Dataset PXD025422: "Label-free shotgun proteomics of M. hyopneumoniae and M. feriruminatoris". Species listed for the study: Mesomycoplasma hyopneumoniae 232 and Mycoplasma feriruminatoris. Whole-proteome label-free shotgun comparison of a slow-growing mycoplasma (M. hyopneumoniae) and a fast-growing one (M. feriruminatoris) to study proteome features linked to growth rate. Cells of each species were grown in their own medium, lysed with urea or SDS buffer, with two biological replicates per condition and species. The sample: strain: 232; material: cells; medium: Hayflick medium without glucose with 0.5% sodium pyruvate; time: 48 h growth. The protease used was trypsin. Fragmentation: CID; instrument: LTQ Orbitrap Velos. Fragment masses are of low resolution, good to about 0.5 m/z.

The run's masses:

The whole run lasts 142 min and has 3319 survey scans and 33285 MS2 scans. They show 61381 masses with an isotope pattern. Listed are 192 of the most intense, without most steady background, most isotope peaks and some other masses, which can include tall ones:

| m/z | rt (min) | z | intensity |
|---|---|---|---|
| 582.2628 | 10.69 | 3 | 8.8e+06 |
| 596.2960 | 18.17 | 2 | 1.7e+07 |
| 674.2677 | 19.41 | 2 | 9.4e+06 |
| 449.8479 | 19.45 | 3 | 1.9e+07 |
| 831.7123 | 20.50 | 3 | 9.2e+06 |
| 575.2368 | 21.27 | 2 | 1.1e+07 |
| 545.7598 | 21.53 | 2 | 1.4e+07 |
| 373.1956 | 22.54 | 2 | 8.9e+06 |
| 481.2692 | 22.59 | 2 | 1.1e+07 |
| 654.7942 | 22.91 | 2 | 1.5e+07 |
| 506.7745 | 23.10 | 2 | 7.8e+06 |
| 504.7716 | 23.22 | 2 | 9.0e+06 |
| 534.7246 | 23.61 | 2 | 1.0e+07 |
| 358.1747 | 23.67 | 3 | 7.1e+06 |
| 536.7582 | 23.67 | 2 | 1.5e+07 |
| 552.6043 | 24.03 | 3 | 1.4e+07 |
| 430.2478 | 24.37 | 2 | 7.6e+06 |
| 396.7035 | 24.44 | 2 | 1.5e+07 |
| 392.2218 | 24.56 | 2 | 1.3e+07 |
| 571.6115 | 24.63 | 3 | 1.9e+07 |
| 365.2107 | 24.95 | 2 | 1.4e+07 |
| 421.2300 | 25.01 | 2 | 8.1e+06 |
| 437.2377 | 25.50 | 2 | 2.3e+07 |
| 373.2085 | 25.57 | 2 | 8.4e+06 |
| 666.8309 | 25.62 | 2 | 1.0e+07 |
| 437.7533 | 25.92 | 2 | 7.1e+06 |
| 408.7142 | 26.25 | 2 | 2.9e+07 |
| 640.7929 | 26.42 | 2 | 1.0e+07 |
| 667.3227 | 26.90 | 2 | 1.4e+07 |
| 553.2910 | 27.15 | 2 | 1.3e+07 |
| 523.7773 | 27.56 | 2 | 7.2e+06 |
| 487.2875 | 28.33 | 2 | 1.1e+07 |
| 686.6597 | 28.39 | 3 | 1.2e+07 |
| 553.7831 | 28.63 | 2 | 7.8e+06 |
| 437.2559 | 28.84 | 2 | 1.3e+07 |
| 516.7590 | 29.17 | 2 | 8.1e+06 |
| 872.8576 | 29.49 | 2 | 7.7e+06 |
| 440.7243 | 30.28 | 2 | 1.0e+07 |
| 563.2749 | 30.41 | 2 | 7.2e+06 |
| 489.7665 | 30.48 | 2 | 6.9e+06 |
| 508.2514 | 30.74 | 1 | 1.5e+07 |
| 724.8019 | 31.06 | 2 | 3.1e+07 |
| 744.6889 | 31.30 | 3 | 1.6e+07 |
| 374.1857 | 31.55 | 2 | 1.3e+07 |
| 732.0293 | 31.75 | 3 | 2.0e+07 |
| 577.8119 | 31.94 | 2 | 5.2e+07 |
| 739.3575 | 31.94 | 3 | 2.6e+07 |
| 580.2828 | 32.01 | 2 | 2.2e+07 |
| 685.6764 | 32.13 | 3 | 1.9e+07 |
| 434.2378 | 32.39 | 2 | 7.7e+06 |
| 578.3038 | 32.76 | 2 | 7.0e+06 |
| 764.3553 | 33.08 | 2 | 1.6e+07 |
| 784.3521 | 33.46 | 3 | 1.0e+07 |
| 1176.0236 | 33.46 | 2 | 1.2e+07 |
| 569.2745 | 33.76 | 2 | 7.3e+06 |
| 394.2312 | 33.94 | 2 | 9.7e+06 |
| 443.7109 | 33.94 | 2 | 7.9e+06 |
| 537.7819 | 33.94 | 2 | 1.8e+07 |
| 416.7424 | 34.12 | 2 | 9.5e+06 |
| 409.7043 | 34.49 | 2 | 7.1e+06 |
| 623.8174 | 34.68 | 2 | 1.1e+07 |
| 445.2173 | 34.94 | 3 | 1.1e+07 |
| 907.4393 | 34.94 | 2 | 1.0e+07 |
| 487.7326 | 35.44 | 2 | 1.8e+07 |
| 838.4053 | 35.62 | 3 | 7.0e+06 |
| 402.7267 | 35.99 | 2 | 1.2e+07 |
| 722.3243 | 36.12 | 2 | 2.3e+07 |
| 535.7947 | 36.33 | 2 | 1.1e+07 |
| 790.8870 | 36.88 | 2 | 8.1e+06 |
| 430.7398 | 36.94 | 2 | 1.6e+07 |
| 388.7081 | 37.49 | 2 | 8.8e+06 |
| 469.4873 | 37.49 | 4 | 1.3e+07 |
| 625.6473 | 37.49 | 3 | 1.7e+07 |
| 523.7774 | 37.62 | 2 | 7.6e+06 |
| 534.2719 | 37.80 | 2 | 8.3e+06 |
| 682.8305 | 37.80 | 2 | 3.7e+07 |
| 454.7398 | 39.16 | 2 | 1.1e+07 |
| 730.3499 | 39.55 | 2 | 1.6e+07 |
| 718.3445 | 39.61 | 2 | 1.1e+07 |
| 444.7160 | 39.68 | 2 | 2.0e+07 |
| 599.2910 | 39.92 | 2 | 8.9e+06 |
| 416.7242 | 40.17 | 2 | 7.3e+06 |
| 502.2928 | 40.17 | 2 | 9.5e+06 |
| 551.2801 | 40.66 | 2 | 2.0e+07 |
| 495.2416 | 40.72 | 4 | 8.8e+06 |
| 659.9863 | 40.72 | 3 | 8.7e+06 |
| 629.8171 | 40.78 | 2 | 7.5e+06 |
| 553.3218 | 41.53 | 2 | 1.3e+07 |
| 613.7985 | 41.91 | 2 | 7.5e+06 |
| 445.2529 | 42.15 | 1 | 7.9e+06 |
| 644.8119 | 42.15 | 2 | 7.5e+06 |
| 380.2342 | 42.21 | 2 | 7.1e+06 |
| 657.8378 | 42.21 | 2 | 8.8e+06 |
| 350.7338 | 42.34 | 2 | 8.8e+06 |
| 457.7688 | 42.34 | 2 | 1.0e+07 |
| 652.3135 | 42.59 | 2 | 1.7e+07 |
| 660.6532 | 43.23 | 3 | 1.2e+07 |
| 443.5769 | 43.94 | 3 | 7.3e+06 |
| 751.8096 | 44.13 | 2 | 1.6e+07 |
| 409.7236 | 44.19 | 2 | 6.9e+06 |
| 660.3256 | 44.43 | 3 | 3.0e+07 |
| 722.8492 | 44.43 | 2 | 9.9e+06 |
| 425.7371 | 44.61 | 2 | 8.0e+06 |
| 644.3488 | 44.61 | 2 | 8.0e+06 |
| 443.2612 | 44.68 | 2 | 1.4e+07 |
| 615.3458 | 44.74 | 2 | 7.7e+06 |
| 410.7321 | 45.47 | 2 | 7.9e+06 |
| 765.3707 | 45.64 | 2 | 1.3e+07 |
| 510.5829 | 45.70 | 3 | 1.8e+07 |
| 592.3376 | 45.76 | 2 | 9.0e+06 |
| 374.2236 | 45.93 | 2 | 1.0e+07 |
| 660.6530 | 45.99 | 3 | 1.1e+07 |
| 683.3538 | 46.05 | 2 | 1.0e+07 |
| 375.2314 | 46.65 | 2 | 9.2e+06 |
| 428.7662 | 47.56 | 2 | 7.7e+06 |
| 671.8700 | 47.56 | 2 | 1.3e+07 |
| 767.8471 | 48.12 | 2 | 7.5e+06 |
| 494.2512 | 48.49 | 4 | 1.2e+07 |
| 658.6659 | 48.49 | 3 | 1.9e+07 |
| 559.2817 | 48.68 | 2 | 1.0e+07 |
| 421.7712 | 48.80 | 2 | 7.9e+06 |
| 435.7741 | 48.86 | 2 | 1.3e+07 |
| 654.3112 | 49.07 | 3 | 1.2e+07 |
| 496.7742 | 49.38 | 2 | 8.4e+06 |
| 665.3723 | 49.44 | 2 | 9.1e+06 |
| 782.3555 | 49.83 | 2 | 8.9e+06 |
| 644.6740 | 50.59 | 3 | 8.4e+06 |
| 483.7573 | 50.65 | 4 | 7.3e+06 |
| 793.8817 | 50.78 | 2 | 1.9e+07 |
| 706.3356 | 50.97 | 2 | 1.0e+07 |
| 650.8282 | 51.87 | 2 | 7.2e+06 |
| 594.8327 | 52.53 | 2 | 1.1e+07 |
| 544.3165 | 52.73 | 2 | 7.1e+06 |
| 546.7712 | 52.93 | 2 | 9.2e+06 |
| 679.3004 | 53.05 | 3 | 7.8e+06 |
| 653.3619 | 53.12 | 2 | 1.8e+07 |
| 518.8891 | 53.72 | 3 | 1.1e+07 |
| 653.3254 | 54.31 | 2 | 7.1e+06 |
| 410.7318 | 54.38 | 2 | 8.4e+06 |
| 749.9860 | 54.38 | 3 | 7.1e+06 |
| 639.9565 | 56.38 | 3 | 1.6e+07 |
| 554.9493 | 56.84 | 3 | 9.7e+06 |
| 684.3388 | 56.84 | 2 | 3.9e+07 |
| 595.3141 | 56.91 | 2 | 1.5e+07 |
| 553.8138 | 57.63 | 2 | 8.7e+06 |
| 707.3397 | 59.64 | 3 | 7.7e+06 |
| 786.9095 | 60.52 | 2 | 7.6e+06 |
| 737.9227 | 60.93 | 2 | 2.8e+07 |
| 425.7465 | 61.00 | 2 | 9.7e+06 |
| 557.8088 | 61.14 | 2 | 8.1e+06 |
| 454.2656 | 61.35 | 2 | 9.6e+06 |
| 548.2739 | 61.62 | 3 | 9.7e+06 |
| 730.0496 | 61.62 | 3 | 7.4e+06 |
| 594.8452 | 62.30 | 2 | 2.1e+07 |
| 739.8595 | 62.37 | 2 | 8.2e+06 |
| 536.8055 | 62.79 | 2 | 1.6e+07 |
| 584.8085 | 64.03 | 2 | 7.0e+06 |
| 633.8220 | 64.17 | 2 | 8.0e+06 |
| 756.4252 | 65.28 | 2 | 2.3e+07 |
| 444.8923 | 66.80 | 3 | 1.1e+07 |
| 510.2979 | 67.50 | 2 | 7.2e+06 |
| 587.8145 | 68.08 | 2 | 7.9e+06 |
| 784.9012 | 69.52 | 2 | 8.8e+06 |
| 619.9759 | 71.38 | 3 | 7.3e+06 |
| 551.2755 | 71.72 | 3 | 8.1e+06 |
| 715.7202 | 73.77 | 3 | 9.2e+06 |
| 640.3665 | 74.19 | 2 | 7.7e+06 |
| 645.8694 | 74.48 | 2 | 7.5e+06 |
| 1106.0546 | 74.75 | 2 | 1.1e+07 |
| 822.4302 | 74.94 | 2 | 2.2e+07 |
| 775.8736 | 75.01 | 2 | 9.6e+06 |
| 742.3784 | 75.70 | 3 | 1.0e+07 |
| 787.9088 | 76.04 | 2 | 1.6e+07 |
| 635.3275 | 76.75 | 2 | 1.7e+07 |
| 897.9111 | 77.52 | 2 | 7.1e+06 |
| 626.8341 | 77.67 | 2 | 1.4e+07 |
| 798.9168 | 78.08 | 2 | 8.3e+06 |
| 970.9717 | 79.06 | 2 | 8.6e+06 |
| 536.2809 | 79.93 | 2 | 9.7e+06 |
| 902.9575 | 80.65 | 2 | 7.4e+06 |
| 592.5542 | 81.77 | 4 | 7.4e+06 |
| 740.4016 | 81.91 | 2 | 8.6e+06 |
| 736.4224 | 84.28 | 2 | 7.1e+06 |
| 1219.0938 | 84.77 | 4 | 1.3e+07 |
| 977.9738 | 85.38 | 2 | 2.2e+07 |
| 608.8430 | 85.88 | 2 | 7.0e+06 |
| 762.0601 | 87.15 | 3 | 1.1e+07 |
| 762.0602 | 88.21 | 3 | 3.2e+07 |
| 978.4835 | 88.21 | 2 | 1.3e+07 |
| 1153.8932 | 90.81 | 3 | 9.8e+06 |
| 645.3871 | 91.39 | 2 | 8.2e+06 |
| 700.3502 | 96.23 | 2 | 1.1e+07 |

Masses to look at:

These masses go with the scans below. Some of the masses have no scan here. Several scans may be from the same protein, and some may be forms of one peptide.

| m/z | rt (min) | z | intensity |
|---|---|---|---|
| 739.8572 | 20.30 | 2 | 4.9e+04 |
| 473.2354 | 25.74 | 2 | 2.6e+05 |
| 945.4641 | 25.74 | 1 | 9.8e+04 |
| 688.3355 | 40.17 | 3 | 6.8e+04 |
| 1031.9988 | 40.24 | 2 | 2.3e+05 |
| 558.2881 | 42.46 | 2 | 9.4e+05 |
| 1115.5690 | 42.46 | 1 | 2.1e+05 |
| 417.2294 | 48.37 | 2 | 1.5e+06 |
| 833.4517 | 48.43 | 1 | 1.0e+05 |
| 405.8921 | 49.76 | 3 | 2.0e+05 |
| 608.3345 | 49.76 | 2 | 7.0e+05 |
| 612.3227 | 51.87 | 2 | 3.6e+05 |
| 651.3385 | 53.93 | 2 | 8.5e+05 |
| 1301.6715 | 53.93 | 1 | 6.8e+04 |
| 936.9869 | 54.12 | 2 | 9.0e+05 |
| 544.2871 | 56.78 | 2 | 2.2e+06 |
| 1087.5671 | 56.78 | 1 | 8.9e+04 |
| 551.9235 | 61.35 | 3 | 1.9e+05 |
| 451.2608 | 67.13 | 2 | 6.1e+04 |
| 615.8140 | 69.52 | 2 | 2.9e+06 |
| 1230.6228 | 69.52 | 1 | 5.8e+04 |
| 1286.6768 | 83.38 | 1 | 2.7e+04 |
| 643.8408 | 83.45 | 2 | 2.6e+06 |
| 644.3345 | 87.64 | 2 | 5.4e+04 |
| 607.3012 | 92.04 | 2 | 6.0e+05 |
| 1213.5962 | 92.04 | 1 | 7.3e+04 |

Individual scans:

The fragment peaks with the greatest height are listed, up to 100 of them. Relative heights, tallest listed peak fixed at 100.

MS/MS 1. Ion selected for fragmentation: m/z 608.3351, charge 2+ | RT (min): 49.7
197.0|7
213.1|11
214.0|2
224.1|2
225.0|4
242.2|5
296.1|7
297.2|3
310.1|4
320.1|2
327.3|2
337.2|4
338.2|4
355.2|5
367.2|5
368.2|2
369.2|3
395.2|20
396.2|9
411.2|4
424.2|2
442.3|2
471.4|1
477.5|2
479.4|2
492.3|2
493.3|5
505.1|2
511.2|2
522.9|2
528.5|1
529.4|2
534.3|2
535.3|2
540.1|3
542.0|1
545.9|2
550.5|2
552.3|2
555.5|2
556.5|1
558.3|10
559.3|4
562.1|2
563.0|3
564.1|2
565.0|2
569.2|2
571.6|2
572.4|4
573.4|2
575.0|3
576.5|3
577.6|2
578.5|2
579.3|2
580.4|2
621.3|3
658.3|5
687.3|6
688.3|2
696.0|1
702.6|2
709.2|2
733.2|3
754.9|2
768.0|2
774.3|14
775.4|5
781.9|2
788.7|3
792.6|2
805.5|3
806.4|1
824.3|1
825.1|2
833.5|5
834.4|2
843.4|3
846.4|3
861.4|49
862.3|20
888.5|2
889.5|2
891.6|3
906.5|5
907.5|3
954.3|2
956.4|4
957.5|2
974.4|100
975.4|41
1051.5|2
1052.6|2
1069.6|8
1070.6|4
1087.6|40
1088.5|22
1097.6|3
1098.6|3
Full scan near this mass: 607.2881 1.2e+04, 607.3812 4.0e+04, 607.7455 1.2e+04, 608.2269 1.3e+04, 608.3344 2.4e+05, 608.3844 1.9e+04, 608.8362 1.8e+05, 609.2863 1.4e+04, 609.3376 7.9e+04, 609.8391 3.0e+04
Assigned peaks: b2-18 224.1, b2-17 225.0, b2 242.2, y2 310.1, a3 327.3, b3-18 337.2, b3 355.2, y3 411.2, b4-18 424.2, y4 558.3, y4 M+1 559.3, b6 658.3, y5 687.3, y5 M+1 688.3, y6 774.3, y6 M+1 775.4, b7 805.5, b7 M+1 806.4, y7-18 843.4, y7 861.4, y7 M+1 862.3, b8-18 888.5, b8 906.5, b8 M+1 907.5, y8-18 956.4, y8 974.4, y8 M+1 975.4, b9 1069.6, y9 1087.6, y9 M+1 1088.5
Proposed peptides:
  KIISSEFTYK (prob. 99%)
Source protein: P146 adhesin like-protein, p97 paralog (p146, Q5ZZM3, Mesomycoplasma hyopneumoniae)

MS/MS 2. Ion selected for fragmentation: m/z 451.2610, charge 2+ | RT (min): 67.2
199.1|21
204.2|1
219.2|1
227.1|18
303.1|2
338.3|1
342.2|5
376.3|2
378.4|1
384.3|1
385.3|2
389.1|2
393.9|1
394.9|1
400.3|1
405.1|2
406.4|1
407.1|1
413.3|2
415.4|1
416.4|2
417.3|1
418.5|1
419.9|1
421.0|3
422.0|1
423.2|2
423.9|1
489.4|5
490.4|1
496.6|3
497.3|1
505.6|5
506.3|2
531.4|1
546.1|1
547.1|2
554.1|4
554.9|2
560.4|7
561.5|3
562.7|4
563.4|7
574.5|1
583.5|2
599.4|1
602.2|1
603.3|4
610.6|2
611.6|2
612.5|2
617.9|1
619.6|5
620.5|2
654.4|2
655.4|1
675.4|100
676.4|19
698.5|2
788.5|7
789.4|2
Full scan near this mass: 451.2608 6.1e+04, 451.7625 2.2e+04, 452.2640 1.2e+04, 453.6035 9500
Assigned peaks: a2 199.1, b2 227.1, b3 342.2, y4 489.4, y4 M+1 490.4, y5 560.4, y5 M+1 561.5, y6 675.4, y6 M+1 676.4, y7 788.5, y7 M+1 789.4
Proposed peptides:
  LLDAWVGK (prob. 99%)
Source protein: P146 adhesin like-protein, p97 paralog (p146, Q5ZZM3, Mesomycoplasma hyopneumoniae)

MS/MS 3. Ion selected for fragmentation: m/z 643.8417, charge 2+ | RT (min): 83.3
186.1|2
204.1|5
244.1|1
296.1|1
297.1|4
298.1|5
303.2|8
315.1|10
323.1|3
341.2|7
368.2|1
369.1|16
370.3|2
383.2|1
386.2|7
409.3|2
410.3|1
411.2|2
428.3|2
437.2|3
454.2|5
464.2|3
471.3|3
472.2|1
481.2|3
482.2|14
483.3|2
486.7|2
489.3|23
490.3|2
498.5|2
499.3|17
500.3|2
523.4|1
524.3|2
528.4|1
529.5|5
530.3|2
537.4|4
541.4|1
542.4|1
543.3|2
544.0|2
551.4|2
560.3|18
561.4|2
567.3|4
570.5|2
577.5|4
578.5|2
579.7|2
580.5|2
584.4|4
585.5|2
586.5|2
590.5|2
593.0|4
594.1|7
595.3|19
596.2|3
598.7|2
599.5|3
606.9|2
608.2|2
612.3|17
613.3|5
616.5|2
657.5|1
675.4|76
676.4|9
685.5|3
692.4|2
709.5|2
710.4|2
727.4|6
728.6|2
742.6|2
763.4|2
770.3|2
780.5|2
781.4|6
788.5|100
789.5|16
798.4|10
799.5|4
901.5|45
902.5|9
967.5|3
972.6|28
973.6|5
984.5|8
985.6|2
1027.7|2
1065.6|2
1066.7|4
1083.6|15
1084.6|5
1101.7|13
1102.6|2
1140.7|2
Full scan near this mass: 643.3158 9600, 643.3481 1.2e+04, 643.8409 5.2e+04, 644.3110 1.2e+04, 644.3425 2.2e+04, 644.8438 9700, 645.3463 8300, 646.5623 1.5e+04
Relative to scan 2, this peptide measures about 385.16 Da heavier. Recurring here: scan 2's y4, y5, y6 and y7. Moved by the same mass: that scan's b2 to 612.3 (b6 here), b3 to 727.4 (b7 here).
Assigned peaks: y2 204.1, b3-18 297.1, b3-17 298.1, y3 303.2, b3 315.1, b4-17 369.1, b4-17 M+1 370.3, b4 386.2, b5-18 481.2, b5-17 482.2, b5-17 M+1 483.3, y4 489.3, y4 M+1 490.3, b5 499.3, b5 M+1 500.3, y5 560.3, y5 M+1 561.4, b6-17 595.3, b6-17 M+1 596.2, b6 612.3, b6 M+1 613.3, y6 675.4, y6 M+1 676.4, b7-17 710.4, b7 727.4, b7 M+1 728.6, b8-17 781.4, y7 788.5, y7 M+1 789.5, b8 798.4, b8 M+1 799.5, y8 901.5, y8 M+1 902.5, b9-17 967.5, y9 972.6, y9 M+1 973.6, b9 984.5, b9 M+1 985.6, b10 1083.6, y10 1101.7, y10 M+1 1102.6, b11 1140.7
Proposed peptides:
  ANEALLDAWVGK (prob. 99%)
Source protein: P146 adhesin like-protein, p97 paralog (p146, Q5ZZM3, Mesomycoplasma hyopneumoniae)

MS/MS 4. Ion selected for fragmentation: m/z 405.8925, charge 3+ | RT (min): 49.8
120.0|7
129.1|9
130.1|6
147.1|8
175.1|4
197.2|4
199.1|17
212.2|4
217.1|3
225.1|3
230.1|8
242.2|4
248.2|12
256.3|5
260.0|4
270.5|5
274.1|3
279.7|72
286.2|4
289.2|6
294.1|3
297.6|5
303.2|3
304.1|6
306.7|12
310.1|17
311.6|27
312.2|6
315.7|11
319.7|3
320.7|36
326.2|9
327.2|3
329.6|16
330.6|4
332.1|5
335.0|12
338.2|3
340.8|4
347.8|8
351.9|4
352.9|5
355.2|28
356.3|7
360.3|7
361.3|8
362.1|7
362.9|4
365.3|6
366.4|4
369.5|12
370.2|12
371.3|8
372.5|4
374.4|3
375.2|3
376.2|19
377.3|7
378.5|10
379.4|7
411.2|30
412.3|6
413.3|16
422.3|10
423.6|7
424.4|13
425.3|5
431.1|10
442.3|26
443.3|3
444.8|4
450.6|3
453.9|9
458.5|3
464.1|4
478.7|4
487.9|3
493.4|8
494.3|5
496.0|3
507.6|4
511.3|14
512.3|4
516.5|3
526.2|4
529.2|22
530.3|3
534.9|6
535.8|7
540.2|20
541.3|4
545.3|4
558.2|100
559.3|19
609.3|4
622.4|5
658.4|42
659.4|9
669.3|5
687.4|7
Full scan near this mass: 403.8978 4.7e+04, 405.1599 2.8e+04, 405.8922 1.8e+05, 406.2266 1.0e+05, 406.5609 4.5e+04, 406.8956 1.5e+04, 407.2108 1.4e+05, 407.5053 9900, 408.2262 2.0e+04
Same neutral mass as scan 1, in a different charge state and at about the same time. Shared peaks include that scan's b2, b3, b6, y2, y3, y4 and y5.
Assigned peaks: imm(F) 120.0, y1-18 129.1, y1 147.1, b2 242.2, y4^2 279.7, y2 310.1, b6-18^2 320.7, b6^2 329.6, b3 355.2, b3 M+1 356.3, y3 411.2, y3 M+1 412.3, y7^2 431.1, b4 442.3, b4 M+1 443.3, b8^2 453.9, b5-18 511.3, b5-18 M+1 512.3, b5 529.2, b5 M+1 530.3, y4-18 540.2, y4-18 M+1 541.3, y4 558.2, y4 M+1 559.3, b6 658.4, b6 M+1 659.4, y5 687.4
Proposed peptides:
  KIISSEFTYK (prob. 99%)
Source protein: P146 adhesin like-protein, p97 paralog (p146, Q5ZZM3, Mesomycoplasma hyopneumoniae)

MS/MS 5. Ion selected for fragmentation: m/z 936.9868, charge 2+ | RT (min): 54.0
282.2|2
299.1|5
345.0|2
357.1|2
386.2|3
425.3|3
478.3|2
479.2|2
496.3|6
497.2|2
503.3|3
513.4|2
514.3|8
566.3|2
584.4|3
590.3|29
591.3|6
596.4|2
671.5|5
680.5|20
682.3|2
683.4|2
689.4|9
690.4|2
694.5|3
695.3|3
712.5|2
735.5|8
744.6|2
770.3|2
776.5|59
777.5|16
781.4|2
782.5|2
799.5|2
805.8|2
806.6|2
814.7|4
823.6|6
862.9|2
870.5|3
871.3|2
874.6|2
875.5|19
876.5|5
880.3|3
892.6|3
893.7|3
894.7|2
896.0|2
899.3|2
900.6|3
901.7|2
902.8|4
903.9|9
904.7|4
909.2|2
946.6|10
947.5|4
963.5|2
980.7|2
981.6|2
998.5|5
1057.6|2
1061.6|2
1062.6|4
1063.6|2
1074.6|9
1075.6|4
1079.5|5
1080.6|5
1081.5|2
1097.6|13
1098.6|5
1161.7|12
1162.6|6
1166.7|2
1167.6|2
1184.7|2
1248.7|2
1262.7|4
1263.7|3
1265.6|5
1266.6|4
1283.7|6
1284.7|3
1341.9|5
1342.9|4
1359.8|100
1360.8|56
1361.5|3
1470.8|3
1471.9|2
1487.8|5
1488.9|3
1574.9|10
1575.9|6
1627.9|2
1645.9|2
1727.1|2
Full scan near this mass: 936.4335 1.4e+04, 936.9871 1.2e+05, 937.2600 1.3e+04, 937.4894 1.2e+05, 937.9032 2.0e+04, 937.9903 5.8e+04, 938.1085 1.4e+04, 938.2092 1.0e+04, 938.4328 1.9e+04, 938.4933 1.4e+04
Assigned peaks: b3-17 282.2, b3 299.1, b4 386.2, b5-18 496.3, y4 503.3, b5 514.3, y5 590.3, y5 M+1 591.3, y13^2 680.5, y6 689.4, y6 M+1 690.4, b7-18 694.5, b7-17 695.3, y14^2 744.6, y7 776.5, y7 M+1 777.5, b8-18 781.4, b8-17 782.5, y16^2 823.6, y8 875.5, y8 M+1 876.5, y9 946.6, y9 M+1 947.5, b10-17 981.6, b10 998.5, y10 1074.6, y10 M+1 1075.6, b11-18 1079.5, b11-17 1080.6, b11-17 M+1 1081.5, b11 1097.6, b11 M+1 1098.6, y11 1161.7, y11 M+1 1162.6, b12-18 1166.7, b12 1184.7, y12 1262.7, y12 M+1 1263.7, b13-18 1265.6, b13 1283.7, b13 M+1 1284.7, y13 1359.8, y13 M+1 1360.8, y14 1487.8, y14 M+1 1488.9, y15 1574.9, y15 M+1 1575.9, y16 1645.9
Proposed peptides:
  NLASQPTSQAVSVSQEVK (prob. 99%)
Source protein: P146 adhesin like-protein, p97 paralog (p146, Q5ZZM3, Mesomycoplasma hyopneumoniae)

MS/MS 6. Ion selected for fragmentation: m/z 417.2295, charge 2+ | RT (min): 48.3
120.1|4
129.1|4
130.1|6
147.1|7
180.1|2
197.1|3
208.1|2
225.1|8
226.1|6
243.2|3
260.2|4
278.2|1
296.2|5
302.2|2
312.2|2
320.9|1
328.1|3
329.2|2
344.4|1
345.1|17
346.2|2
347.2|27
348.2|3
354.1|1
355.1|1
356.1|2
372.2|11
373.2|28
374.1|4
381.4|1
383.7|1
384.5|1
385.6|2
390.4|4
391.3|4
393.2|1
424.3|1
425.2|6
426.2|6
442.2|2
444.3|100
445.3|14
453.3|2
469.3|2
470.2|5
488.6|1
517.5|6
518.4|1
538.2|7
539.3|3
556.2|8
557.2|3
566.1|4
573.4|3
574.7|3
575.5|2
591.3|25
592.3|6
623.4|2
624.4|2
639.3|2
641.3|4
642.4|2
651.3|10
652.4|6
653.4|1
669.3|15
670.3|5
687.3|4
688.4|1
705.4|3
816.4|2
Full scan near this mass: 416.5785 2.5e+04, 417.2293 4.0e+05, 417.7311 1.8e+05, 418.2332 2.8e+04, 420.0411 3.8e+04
Assigned peaks: imm(F) 120.1, y1-18 129.1, y1-17 130.1, y1 147.1, b2-18 225.1, y2 260.2, y3 347.2, b3-18 372.2, b3-17 373.2, b3-17 M+1 374.1, y4 444.3, y4 M+1 445.3, b4-17 470.2, b5-18 556.2, y5-18 573.4, y5 591.3, y5 M+1 592.3, b6-18 669.3, y6 705.4
Proposed peptides:
  QNFPSLK (prob. 99%)
Source protein: P146 adhesin like-protein, p97 paralog (p146, Q5ZZM3, Mesomycoplasma hyopneumoniae)

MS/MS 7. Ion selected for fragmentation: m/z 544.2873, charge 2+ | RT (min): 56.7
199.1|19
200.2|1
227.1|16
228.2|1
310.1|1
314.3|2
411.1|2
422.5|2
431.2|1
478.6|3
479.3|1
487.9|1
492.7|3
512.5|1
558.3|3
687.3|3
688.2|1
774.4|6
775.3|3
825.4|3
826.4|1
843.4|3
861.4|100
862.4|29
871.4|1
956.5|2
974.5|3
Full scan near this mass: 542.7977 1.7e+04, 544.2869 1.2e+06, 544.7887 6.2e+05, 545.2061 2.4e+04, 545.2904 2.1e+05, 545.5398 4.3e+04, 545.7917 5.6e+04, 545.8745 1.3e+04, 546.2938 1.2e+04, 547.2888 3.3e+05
Compared with scan 1, this peptide measures about 128.10 Da lighter. The peaks in common include that scan's y2, y4, y5, y6, y7 and y8. Moved by the same mass: scan 1's b3 to 227.1 (b2 here).
Assigned peaks: a2 199.1, b2 227.1, y2 310.1, y8-18^2 478.6, y4 558.3, y5 687.3, y5 M+1 688.2, y6 774.4, y6 M+1 775.3, y7-18 843.4, y7 861.4, y7 M+1 862.4, y8 974.5
Proposed peptides:
  IISSEFTYK (prob. 99%)
Source protein: P146 adhesin like-protein, p97 paralog (p146, Q5ZZM3, Mesomycoplasma hyopneumoniae)

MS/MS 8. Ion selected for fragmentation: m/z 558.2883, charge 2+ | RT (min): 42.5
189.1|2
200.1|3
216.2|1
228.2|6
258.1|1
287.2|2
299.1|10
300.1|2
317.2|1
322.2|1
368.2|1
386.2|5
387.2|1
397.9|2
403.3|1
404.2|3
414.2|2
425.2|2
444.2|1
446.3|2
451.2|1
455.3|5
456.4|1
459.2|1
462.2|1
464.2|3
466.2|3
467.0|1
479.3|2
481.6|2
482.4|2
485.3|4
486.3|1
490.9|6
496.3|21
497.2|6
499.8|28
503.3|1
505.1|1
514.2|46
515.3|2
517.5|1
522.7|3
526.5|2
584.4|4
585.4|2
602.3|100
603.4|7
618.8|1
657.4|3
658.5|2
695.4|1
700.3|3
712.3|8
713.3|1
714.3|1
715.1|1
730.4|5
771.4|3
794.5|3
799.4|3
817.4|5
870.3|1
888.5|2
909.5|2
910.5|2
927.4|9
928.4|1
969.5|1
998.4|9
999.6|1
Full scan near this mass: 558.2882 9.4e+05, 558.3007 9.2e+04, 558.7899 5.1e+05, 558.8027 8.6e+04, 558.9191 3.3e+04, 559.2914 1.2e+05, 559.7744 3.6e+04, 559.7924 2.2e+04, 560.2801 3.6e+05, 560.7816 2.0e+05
Against scan 5, the neutral mass is about 757.40 Da lighter. Recurring here: scan 5's b3, b5 and b10. Moved by the same mass: that scan's y11 to 404.2 (y4 here), y13 to 602.3 (y6 here), y14 to 730.4 (y7 here), y15 to 817.4 (y8 here), y16 to 888.5 (y9 here).
Assigned peaks: a2 200.1, b2 228.2, b3 299.1, y4 404.2, b5-18 496.3, b5 514.2, b5 M+1 515.3, y6-18 584.4, y6 602.3, y6 M+1 603.4, b7 712.3, y7 730.4, a8 771.4, y8 817.4, y9 888.5, b9 927.4, b9 M+1 928.4, b10 998.4, b10 M+1 999.6
Proposed peptides:
  NLASQPTSQAV (prob. 99%)
Source protein: P146 adhesin like-protein, p97 paralog (p146, Q5ZZM3, Mesomycoplasma hyopneumoniae)

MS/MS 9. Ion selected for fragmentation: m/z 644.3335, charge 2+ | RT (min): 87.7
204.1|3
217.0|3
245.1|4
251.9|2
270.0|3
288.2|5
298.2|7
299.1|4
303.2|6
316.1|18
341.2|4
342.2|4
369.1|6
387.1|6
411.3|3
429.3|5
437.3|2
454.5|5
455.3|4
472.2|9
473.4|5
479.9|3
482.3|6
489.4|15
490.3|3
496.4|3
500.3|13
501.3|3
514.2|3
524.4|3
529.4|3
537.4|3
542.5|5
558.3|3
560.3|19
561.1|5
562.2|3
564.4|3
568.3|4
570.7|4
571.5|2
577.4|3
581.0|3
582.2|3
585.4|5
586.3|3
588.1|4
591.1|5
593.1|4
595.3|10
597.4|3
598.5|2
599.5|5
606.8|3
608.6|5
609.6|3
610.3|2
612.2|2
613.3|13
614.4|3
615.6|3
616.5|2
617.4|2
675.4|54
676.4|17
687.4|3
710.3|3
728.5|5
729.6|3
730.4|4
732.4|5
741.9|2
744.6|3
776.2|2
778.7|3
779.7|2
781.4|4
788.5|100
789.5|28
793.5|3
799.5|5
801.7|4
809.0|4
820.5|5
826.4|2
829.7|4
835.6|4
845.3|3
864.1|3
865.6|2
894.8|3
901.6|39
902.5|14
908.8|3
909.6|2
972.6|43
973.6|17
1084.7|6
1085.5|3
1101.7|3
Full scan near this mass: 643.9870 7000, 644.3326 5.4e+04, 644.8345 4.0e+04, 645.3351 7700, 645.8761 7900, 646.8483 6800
Compared with scan 3, this peptide measures about 0.98 Da heavier. The peaks in common include that scan's y3, y4, y5, y6, y7, y8, y9 and y10.
Assigned peaks: y2 204.1, a3 288.2, b3-18 298.2, y3 303.2, b3 316.1, b4-18 369.1, b4 387.1, a5 472.2, b5-18 482.3, y4 489.4, y4 M+1 490.3, b5 500.3, b5 M+1 501.3, y5 560.3, y5 M+1 561.1, b6-18 595.3, b6 613.3, b6 M+1 614.4, y6 675.4, y6 M+1 676.4, b8-18 781.4, y7 788.5, y7 M+1 789.5, b8 799.5, y8 901.6, y8 M+1 902.5, y9 972.6, y9 M+1 973.6, y10 1101.7
Proposed peptides:
  AN(deam)EALLDAWVGK (prob. 95%)
Source protein: P146 adhesin like-protein, p97 paralog (p146, Q5ZZM3, Mesomycoplasma hyopneumoniae)

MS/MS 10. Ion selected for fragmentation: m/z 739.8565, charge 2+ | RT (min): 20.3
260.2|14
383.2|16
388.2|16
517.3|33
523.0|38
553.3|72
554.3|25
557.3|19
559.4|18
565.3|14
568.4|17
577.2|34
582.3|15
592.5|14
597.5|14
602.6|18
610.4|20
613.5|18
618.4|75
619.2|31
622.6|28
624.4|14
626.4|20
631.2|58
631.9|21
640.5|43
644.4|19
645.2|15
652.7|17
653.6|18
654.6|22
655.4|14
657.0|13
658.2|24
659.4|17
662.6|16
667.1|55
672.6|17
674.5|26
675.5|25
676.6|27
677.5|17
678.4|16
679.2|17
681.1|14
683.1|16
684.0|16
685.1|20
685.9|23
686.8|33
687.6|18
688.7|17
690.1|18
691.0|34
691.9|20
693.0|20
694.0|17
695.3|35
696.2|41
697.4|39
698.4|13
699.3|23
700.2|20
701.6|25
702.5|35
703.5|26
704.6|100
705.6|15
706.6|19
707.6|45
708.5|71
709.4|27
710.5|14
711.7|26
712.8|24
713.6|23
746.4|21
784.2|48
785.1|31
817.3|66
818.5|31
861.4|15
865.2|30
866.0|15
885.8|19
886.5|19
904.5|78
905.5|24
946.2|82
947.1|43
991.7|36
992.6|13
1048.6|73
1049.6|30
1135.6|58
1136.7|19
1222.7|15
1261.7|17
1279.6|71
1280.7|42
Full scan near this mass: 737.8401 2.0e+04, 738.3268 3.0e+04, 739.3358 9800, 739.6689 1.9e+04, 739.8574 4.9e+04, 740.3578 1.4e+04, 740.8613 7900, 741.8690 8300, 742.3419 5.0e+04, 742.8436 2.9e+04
Assigned peaks: y2 260.2, y3 388.2, y4 517.3, b7-18 557.3, y11^2 568.4, y5 618.4, y5 M+1 619.2, y13^2 640.5, y14^2 704.6, y6 746.4, y7 817.3, b10 861.4, y8-18 886.5, y8 904.5, y8 M+1 905.5, y9 991.7, y9 M+1 992.6, y10 1048.6, y10 M+1 1049.6, y11 1135.6, y11 M+1 1136.7, y12 1222.7, y13 1279.6, y13 M+1 1280.7
Proposed peptides:
  AQGSSGSSAQTEQIK (prob. 99%)
Source protein: P146 adhesin like-protein, p97 paralog (p146, Q5ZZM3, Mesomycoplasma hyopneumoniae)

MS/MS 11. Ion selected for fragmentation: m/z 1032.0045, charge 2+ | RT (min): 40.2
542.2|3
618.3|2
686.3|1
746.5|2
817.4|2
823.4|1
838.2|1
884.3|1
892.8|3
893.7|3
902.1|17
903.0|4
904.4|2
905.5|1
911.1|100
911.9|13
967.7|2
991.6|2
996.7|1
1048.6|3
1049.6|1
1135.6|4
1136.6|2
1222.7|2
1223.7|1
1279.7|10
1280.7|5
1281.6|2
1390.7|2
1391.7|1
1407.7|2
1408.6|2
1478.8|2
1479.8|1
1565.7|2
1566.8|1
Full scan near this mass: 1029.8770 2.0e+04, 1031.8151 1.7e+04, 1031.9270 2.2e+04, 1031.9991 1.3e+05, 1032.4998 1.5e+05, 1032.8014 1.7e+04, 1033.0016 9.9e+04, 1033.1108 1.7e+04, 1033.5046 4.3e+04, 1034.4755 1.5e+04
Compared with scan 10, the neutral mass is about 584.30 Da heavier. Recurring here: scan 10's y6, y7, y8, y9, y10, y11, y12 and y13.
Assigned peaks: y6 746.5, y7 817.4, b9-18 823.4, y19-18^2 902.1, y8 904.4, y8 M+1 905.5, y19^2 911.1, y9 991.6, y10 1048.6, y10 M+1 1049.6, y11 1135.6, y11 M+1 1136.6, y12 1222.7, y12 M+1 1223.7, y13 1279.7, y13 M+1 1280.7, y14 1407.7, y14 M+1 1408.6, y15 1478.8, y15 M+1 1479.8
Proposed peptides:
  ELPGTSAQGSSGSSAQTEQIK (prob. 99%)
Source protein: P146 adhesin like-protein, p97 paralog (p146, Q5ZZM3, Mesomycoplasma hyopneumoniae)

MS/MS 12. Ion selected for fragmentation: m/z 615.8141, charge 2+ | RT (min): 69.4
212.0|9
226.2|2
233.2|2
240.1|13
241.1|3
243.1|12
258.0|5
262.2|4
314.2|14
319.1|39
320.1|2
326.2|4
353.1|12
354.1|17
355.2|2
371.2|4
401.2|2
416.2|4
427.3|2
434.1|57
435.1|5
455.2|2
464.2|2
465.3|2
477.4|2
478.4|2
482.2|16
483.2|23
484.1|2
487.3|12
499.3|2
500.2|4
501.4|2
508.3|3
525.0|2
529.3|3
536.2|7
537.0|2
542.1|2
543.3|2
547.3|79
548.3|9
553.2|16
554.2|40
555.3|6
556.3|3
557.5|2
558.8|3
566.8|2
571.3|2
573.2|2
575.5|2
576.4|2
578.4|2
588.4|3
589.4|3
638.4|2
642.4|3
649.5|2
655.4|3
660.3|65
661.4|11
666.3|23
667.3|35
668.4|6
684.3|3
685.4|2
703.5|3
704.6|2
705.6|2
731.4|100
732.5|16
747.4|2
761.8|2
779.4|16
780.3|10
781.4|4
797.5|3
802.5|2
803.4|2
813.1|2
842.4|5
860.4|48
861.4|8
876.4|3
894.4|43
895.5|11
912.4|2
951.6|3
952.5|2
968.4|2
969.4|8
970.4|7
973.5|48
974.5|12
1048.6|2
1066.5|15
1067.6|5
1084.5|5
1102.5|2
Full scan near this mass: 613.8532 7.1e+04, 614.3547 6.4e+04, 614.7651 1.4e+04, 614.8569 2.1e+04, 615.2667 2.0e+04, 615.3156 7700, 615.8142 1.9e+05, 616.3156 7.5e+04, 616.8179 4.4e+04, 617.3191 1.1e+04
Assigned peaks: b2-18 240.1, b2 258.0, y2 262.2, y3 319.1, b3-18 353.1, b3-17 354.1, b3-17 M+1 355.2, b3 371.2, y4-18 416.2, y4 434.1, y4 M+1 435.1, b4-18 482.2, b4-17 483.2, b4-17 M+1 484.1, y9^2 487.3, b4 500.2, y5-18 529.3, y5 547.3, y5 M+1 548.3, b5-18 553.2, b5-17 554.2, b5-17 M+1 555.3, b5 571.3, y6-18 642.4, y6 660.3, y6 M+1 661.4, b6-18 666.3, b6-17 667.3, b6-17 M+1 668.4, b6 684.3, y7 731.4, y7 M+1 732.5, b7-18 779.4, b7-18 M+1 780.3, b7 797.5, y8-18 842.4, y8 860.4, y8 M+1 861.4, b8-18 894.4, b8 912.4, b9-18 951.6, b9 969.4, y9 973.5, y9 M+1 974.5, b10-18 1066.5, b10 1084.5
Proposed peptides:
  QELEALIDGDK (prob. 99%)
Source protein: P146 adhesin like-protein, p97 paralog (p146, Q5ZZM3, Mesomycoplasma hyopneumoniae)

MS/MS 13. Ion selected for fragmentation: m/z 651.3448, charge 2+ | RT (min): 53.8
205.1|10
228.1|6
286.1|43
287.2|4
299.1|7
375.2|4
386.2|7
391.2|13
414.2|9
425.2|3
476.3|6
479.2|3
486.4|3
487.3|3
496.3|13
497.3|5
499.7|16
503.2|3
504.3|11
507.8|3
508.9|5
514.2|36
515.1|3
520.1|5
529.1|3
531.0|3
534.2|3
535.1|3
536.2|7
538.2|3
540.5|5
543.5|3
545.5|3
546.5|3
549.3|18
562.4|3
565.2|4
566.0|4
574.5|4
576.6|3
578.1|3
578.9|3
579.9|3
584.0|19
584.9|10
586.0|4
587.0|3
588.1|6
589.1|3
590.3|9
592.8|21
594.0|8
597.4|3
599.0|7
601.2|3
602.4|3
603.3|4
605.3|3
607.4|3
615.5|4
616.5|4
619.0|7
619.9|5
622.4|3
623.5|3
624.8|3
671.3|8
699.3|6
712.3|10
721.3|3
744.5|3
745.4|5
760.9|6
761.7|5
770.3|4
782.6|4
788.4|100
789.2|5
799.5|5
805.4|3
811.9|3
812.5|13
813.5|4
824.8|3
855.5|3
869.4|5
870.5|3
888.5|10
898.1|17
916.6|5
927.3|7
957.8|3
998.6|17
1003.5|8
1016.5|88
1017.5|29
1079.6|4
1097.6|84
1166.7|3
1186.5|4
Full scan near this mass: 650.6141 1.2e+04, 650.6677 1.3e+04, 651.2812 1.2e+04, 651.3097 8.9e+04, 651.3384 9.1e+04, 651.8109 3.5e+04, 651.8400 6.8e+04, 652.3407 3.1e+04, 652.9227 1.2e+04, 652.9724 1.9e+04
Compared with scan 8, this peptide measures about 186.11 Da heavier. Recurring here: that scan's b2, b3, b5, b7, b9 and b10. Shifted by that mass: scan 8's y4 to 590.3 (y6 here), y6 to 788.4 (y8 here), y8 to 1003.5 (y10 here).
Assigned peaks: y2 205.1, b2 228.1, y3-18 286.1, b3 299.1, y4 375.2, b4 386.2, b5-18 496.3, y5 503.2, b5 514.2, b5 M+1 515.1, y6 590.3, b7 712.3, y8-18 770.3, y8 788.4, y8 M+1 789.2, b9 927.3, b10 998.6, y10 1003.5, b11-18 1079.6, b11 1097.6, b12-18 1166.7
Proposed peptides:
  NLASQPTSQAVSV (prob. 90%)
Source protein: P146 adhesin like-protein, p97 paralog (p146, Q5ZZM3, Mesomycoplasma hyopneumoniae)

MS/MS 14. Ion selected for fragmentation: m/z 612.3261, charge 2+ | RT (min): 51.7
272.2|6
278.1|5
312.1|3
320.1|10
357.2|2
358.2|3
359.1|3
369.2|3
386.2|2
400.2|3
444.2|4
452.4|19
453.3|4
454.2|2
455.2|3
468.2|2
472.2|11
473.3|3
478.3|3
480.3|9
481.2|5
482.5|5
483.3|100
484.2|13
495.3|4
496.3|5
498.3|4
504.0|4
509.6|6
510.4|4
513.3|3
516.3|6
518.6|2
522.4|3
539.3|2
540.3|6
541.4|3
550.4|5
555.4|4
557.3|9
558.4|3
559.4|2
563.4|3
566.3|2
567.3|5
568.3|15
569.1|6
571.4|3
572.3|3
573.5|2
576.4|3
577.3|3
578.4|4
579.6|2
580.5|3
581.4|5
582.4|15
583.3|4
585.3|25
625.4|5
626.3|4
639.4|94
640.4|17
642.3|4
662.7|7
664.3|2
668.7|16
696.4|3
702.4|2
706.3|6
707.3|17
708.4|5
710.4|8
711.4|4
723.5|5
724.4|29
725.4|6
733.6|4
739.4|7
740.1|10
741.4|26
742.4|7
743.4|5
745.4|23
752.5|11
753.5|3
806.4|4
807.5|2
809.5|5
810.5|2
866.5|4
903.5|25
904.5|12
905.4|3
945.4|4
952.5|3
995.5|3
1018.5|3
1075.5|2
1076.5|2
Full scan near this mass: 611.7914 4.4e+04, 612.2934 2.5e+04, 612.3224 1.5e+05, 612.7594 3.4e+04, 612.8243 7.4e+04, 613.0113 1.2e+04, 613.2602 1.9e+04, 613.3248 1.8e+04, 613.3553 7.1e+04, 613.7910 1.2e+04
Assigned peaks: y2 272.2, y6^2 320.1, b3 358.2, y3-17 369.2, y3 386.2, a4 444.2, b4-17 455.2, b4 472.2, b4 M+1 473.3, y4 483.3, y4 M+1 484.2, a5 557.3, b5-18 567.3, b5-17 568.3, b5-17 M+1 569.1, y5 582.4, y5 M+1 583.3, b5 585.3, b6-17 625.4, y6 639.4, y6 M+1 640.4, b6 642.3, b7-18 723.5, b7-17 724.4, b7-17 M+1 725.4, b7 741.4, b7 M+1 742.4, y7 752.5, y7 M+1 753.5, y8 866.5, b9 952.5, y9 995.5
Proposed peptides:
  LDENIGVPNPR (prob. 99%)
Source protein: P146 adhesin like-protein, p97 paralog (p146, Q5ZZM3, Mesomycoplasma hyopneumoniae)

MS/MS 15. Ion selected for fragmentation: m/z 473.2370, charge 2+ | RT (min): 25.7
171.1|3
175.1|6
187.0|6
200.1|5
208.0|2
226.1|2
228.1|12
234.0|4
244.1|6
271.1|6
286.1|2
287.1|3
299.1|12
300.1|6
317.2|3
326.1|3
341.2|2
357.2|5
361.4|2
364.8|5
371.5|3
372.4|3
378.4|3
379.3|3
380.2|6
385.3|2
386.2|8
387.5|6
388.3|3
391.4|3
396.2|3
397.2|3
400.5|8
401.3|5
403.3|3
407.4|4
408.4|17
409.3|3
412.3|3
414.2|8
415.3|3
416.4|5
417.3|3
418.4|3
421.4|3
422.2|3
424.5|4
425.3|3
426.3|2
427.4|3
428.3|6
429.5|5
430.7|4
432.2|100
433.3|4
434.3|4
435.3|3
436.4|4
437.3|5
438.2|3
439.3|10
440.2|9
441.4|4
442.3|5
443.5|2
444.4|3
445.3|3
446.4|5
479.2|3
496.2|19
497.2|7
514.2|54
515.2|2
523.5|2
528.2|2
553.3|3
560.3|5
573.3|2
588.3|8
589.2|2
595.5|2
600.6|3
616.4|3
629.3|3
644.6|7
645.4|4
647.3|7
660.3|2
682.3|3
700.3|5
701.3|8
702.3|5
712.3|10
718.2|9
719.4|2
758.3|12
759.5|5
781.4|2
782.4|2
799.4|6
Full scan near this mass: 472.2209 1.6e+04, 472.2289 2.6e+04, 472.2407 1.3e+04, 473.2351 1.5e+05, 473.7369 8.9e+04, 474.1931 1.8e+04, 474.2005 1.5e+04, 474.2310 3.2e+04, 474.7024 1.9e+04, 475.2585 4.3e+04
Compared with scan 8, this peptide measures about 170.10 Da lighter. Shared peaks include scan 8's b2, b3, b5 and b7. Shifted by that mass: that scan's y4 to 234.0 (y2 here), y6 to 432.2 (y4 here), y7 to 560.3 (y5 here), y8 to 647.3 (y6 here), y9 to 718.2 (y7 here).
Assigned peaks: a2 200.1, b2 228.1, y2 234.0, b3 299.1, b4 386.2, y4 432.2, y4 M+1 433.3, b5-18 496.2, b5 514.2, b5 M+1 515.2, y5 560.3, y6 647.3, y7-18 700.3, y7-17 701.3, b7 712.3, y7 718.2, y7 M+1 719.4, b8-18 781.4, b8 799.4
Proposed peptides:
  NLASQPTSQ (prob. 99%)
Source protein: P146 adhesin like-protein, p97 paralog (p146, Q5ZZM3, Mesomycoplasma hyopneumoniae)

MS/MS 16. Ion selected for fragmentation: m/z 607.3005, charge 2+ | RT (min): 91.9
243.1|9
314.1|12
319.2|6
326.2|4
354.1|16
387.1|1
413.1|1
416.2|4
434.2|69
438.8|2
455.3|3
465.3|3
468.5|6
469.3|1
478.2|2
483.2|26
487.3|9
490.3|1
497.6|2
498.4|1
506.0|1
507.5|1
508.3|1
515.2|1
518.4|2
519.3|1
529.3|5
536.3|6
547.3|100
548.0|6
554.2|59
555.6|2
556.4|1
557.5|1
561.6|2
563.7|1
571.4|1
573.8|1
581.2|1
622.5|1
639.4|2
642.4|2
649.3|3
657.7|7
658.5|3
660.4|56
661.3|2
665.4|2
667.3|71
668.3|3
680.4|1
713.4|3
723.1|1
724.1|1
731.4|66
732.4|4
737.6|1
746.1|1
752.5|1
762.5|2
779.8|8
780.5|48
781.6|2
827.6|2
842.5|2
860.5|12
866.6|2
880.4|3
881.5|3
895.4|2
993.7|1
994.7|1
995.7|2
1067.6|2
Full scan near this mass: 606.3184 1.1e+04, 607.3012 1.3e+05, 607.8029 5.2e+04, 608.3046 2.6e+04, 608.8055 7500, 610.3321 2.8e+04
Against scan 12, this peptide measures about 17.03 Da lighter. Shared peaks include that scan's y3, y4, y5, y6, y7, y8 and y9^2. Moved by the same mass: that scan's b3 to 354.1, b4 to 483.2, b5 to 554.2, b6 to 667.3, b7 to 780.5.
Assigned peaks: y3 319.2, a3 326.2, b3 354.1, y4-18 416.2, y4 434.2, a4 455.3, b4-18 465.3, b4 483.2, y9^2 487.3, y5-18 529.3, b5-18 536.3, y5 547.3, b5 554.2, a6 639.4, b6-18 649.3, y6 660.4, y6 M+1 661.3, b6 667.3, b6 M+1 668.3, y7-18 713.4, y7 731.4, y7 M+1 732.4, b7 780.5, b7 M+1 781.6, y8-18 842.5, y8 860.5, b8 895.4
Proposed peptides:
  (pyro)-QELEALIDGDK (prob. 99%)
Source protein: P146 adhesin like-protein, p97 paralog (p146, Q5ZZM3, Mesomycoplasma hyopneumoniae)

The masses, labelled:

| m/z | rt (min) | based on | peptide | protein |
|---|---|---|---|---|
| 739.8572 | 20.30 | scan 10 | AQGSSGSSAQTEQIK | p146 |
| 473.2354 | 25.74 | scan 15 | NLASQPTSQ | p146 |
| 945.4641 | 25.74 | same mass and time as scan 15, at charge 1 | NLASQPTSQ | p146 |
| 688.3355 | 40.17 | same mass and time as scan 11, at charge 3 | ELPGTSAQGSSGSSAQTEQIK | p146 |
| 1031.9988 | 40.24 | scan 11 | ELPGTSAQGSSGSSAQTEQIK | p146 |
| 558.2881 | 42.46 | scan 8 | NLASQPTSQAV | p146 |
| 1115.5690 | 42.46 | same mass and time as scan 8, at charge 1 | NLASQPTSQAV | p146 |
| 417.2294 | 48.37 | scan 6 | QNFPSLK | p146 |
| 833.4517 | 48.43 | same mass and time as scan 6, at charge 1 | QNFPSLK | p146 |
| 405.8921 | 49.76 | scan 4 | KIISSEFTYK | p146 |
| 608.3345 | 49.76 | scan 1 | KIISSEFTYK | p146 |
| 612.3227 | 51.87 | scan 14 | LDENIGVPNPR | p146 |
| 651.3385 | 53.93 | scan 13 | NLASQPTSQAVSV | p146 |
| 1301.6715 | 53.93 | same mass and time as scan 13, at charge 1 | NLASQPTSQAVSV | p146 |
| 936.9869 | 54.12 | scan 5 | NLASQPTSQAVSVSQEVK | p146 |
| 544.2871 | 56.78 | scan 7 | IISSEFTYK | p146 |
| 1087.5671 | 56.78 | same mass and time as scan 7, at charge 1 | IISSEFTYK | p146 |
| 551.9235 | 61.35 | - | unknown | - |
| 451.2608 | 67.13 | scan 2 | LLDAWVGK | p146 |
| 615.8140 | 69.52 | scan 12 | QELEALIDGDK | p146 |
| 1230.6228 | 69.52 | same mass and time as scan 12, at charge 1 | QELEALIDGDK | p146 |
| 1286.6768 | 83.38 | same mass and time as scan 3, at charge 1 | ANEALLDAWVGK | p146 |
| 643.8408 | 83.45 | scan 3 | ANEALLDAWVGK | p146 |
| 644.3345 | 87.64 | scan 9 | AN(deam)EALLDAWVGK | p146 |
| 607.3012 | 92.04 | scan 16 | (pyro)-QELEALIDGDK | p146 |
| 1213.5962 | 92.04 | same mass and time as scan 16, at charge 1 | (pyro)-QELEALIDGDK | p146 |

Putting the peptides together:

- Scans 1, 2, 3, 4, 5, 6, 7, 8, 9, 10, 11, 12, 13, 14, 15 and 16: 13 peptides of P146 adhesin like-protein, p97 paralog (p146, Q5ZZM3, Mesomycoplasma hyopneumoniae). These scans cover residues 620-640, 654-682, 725-735, 741-750 and 755-773 of its 1317 residues.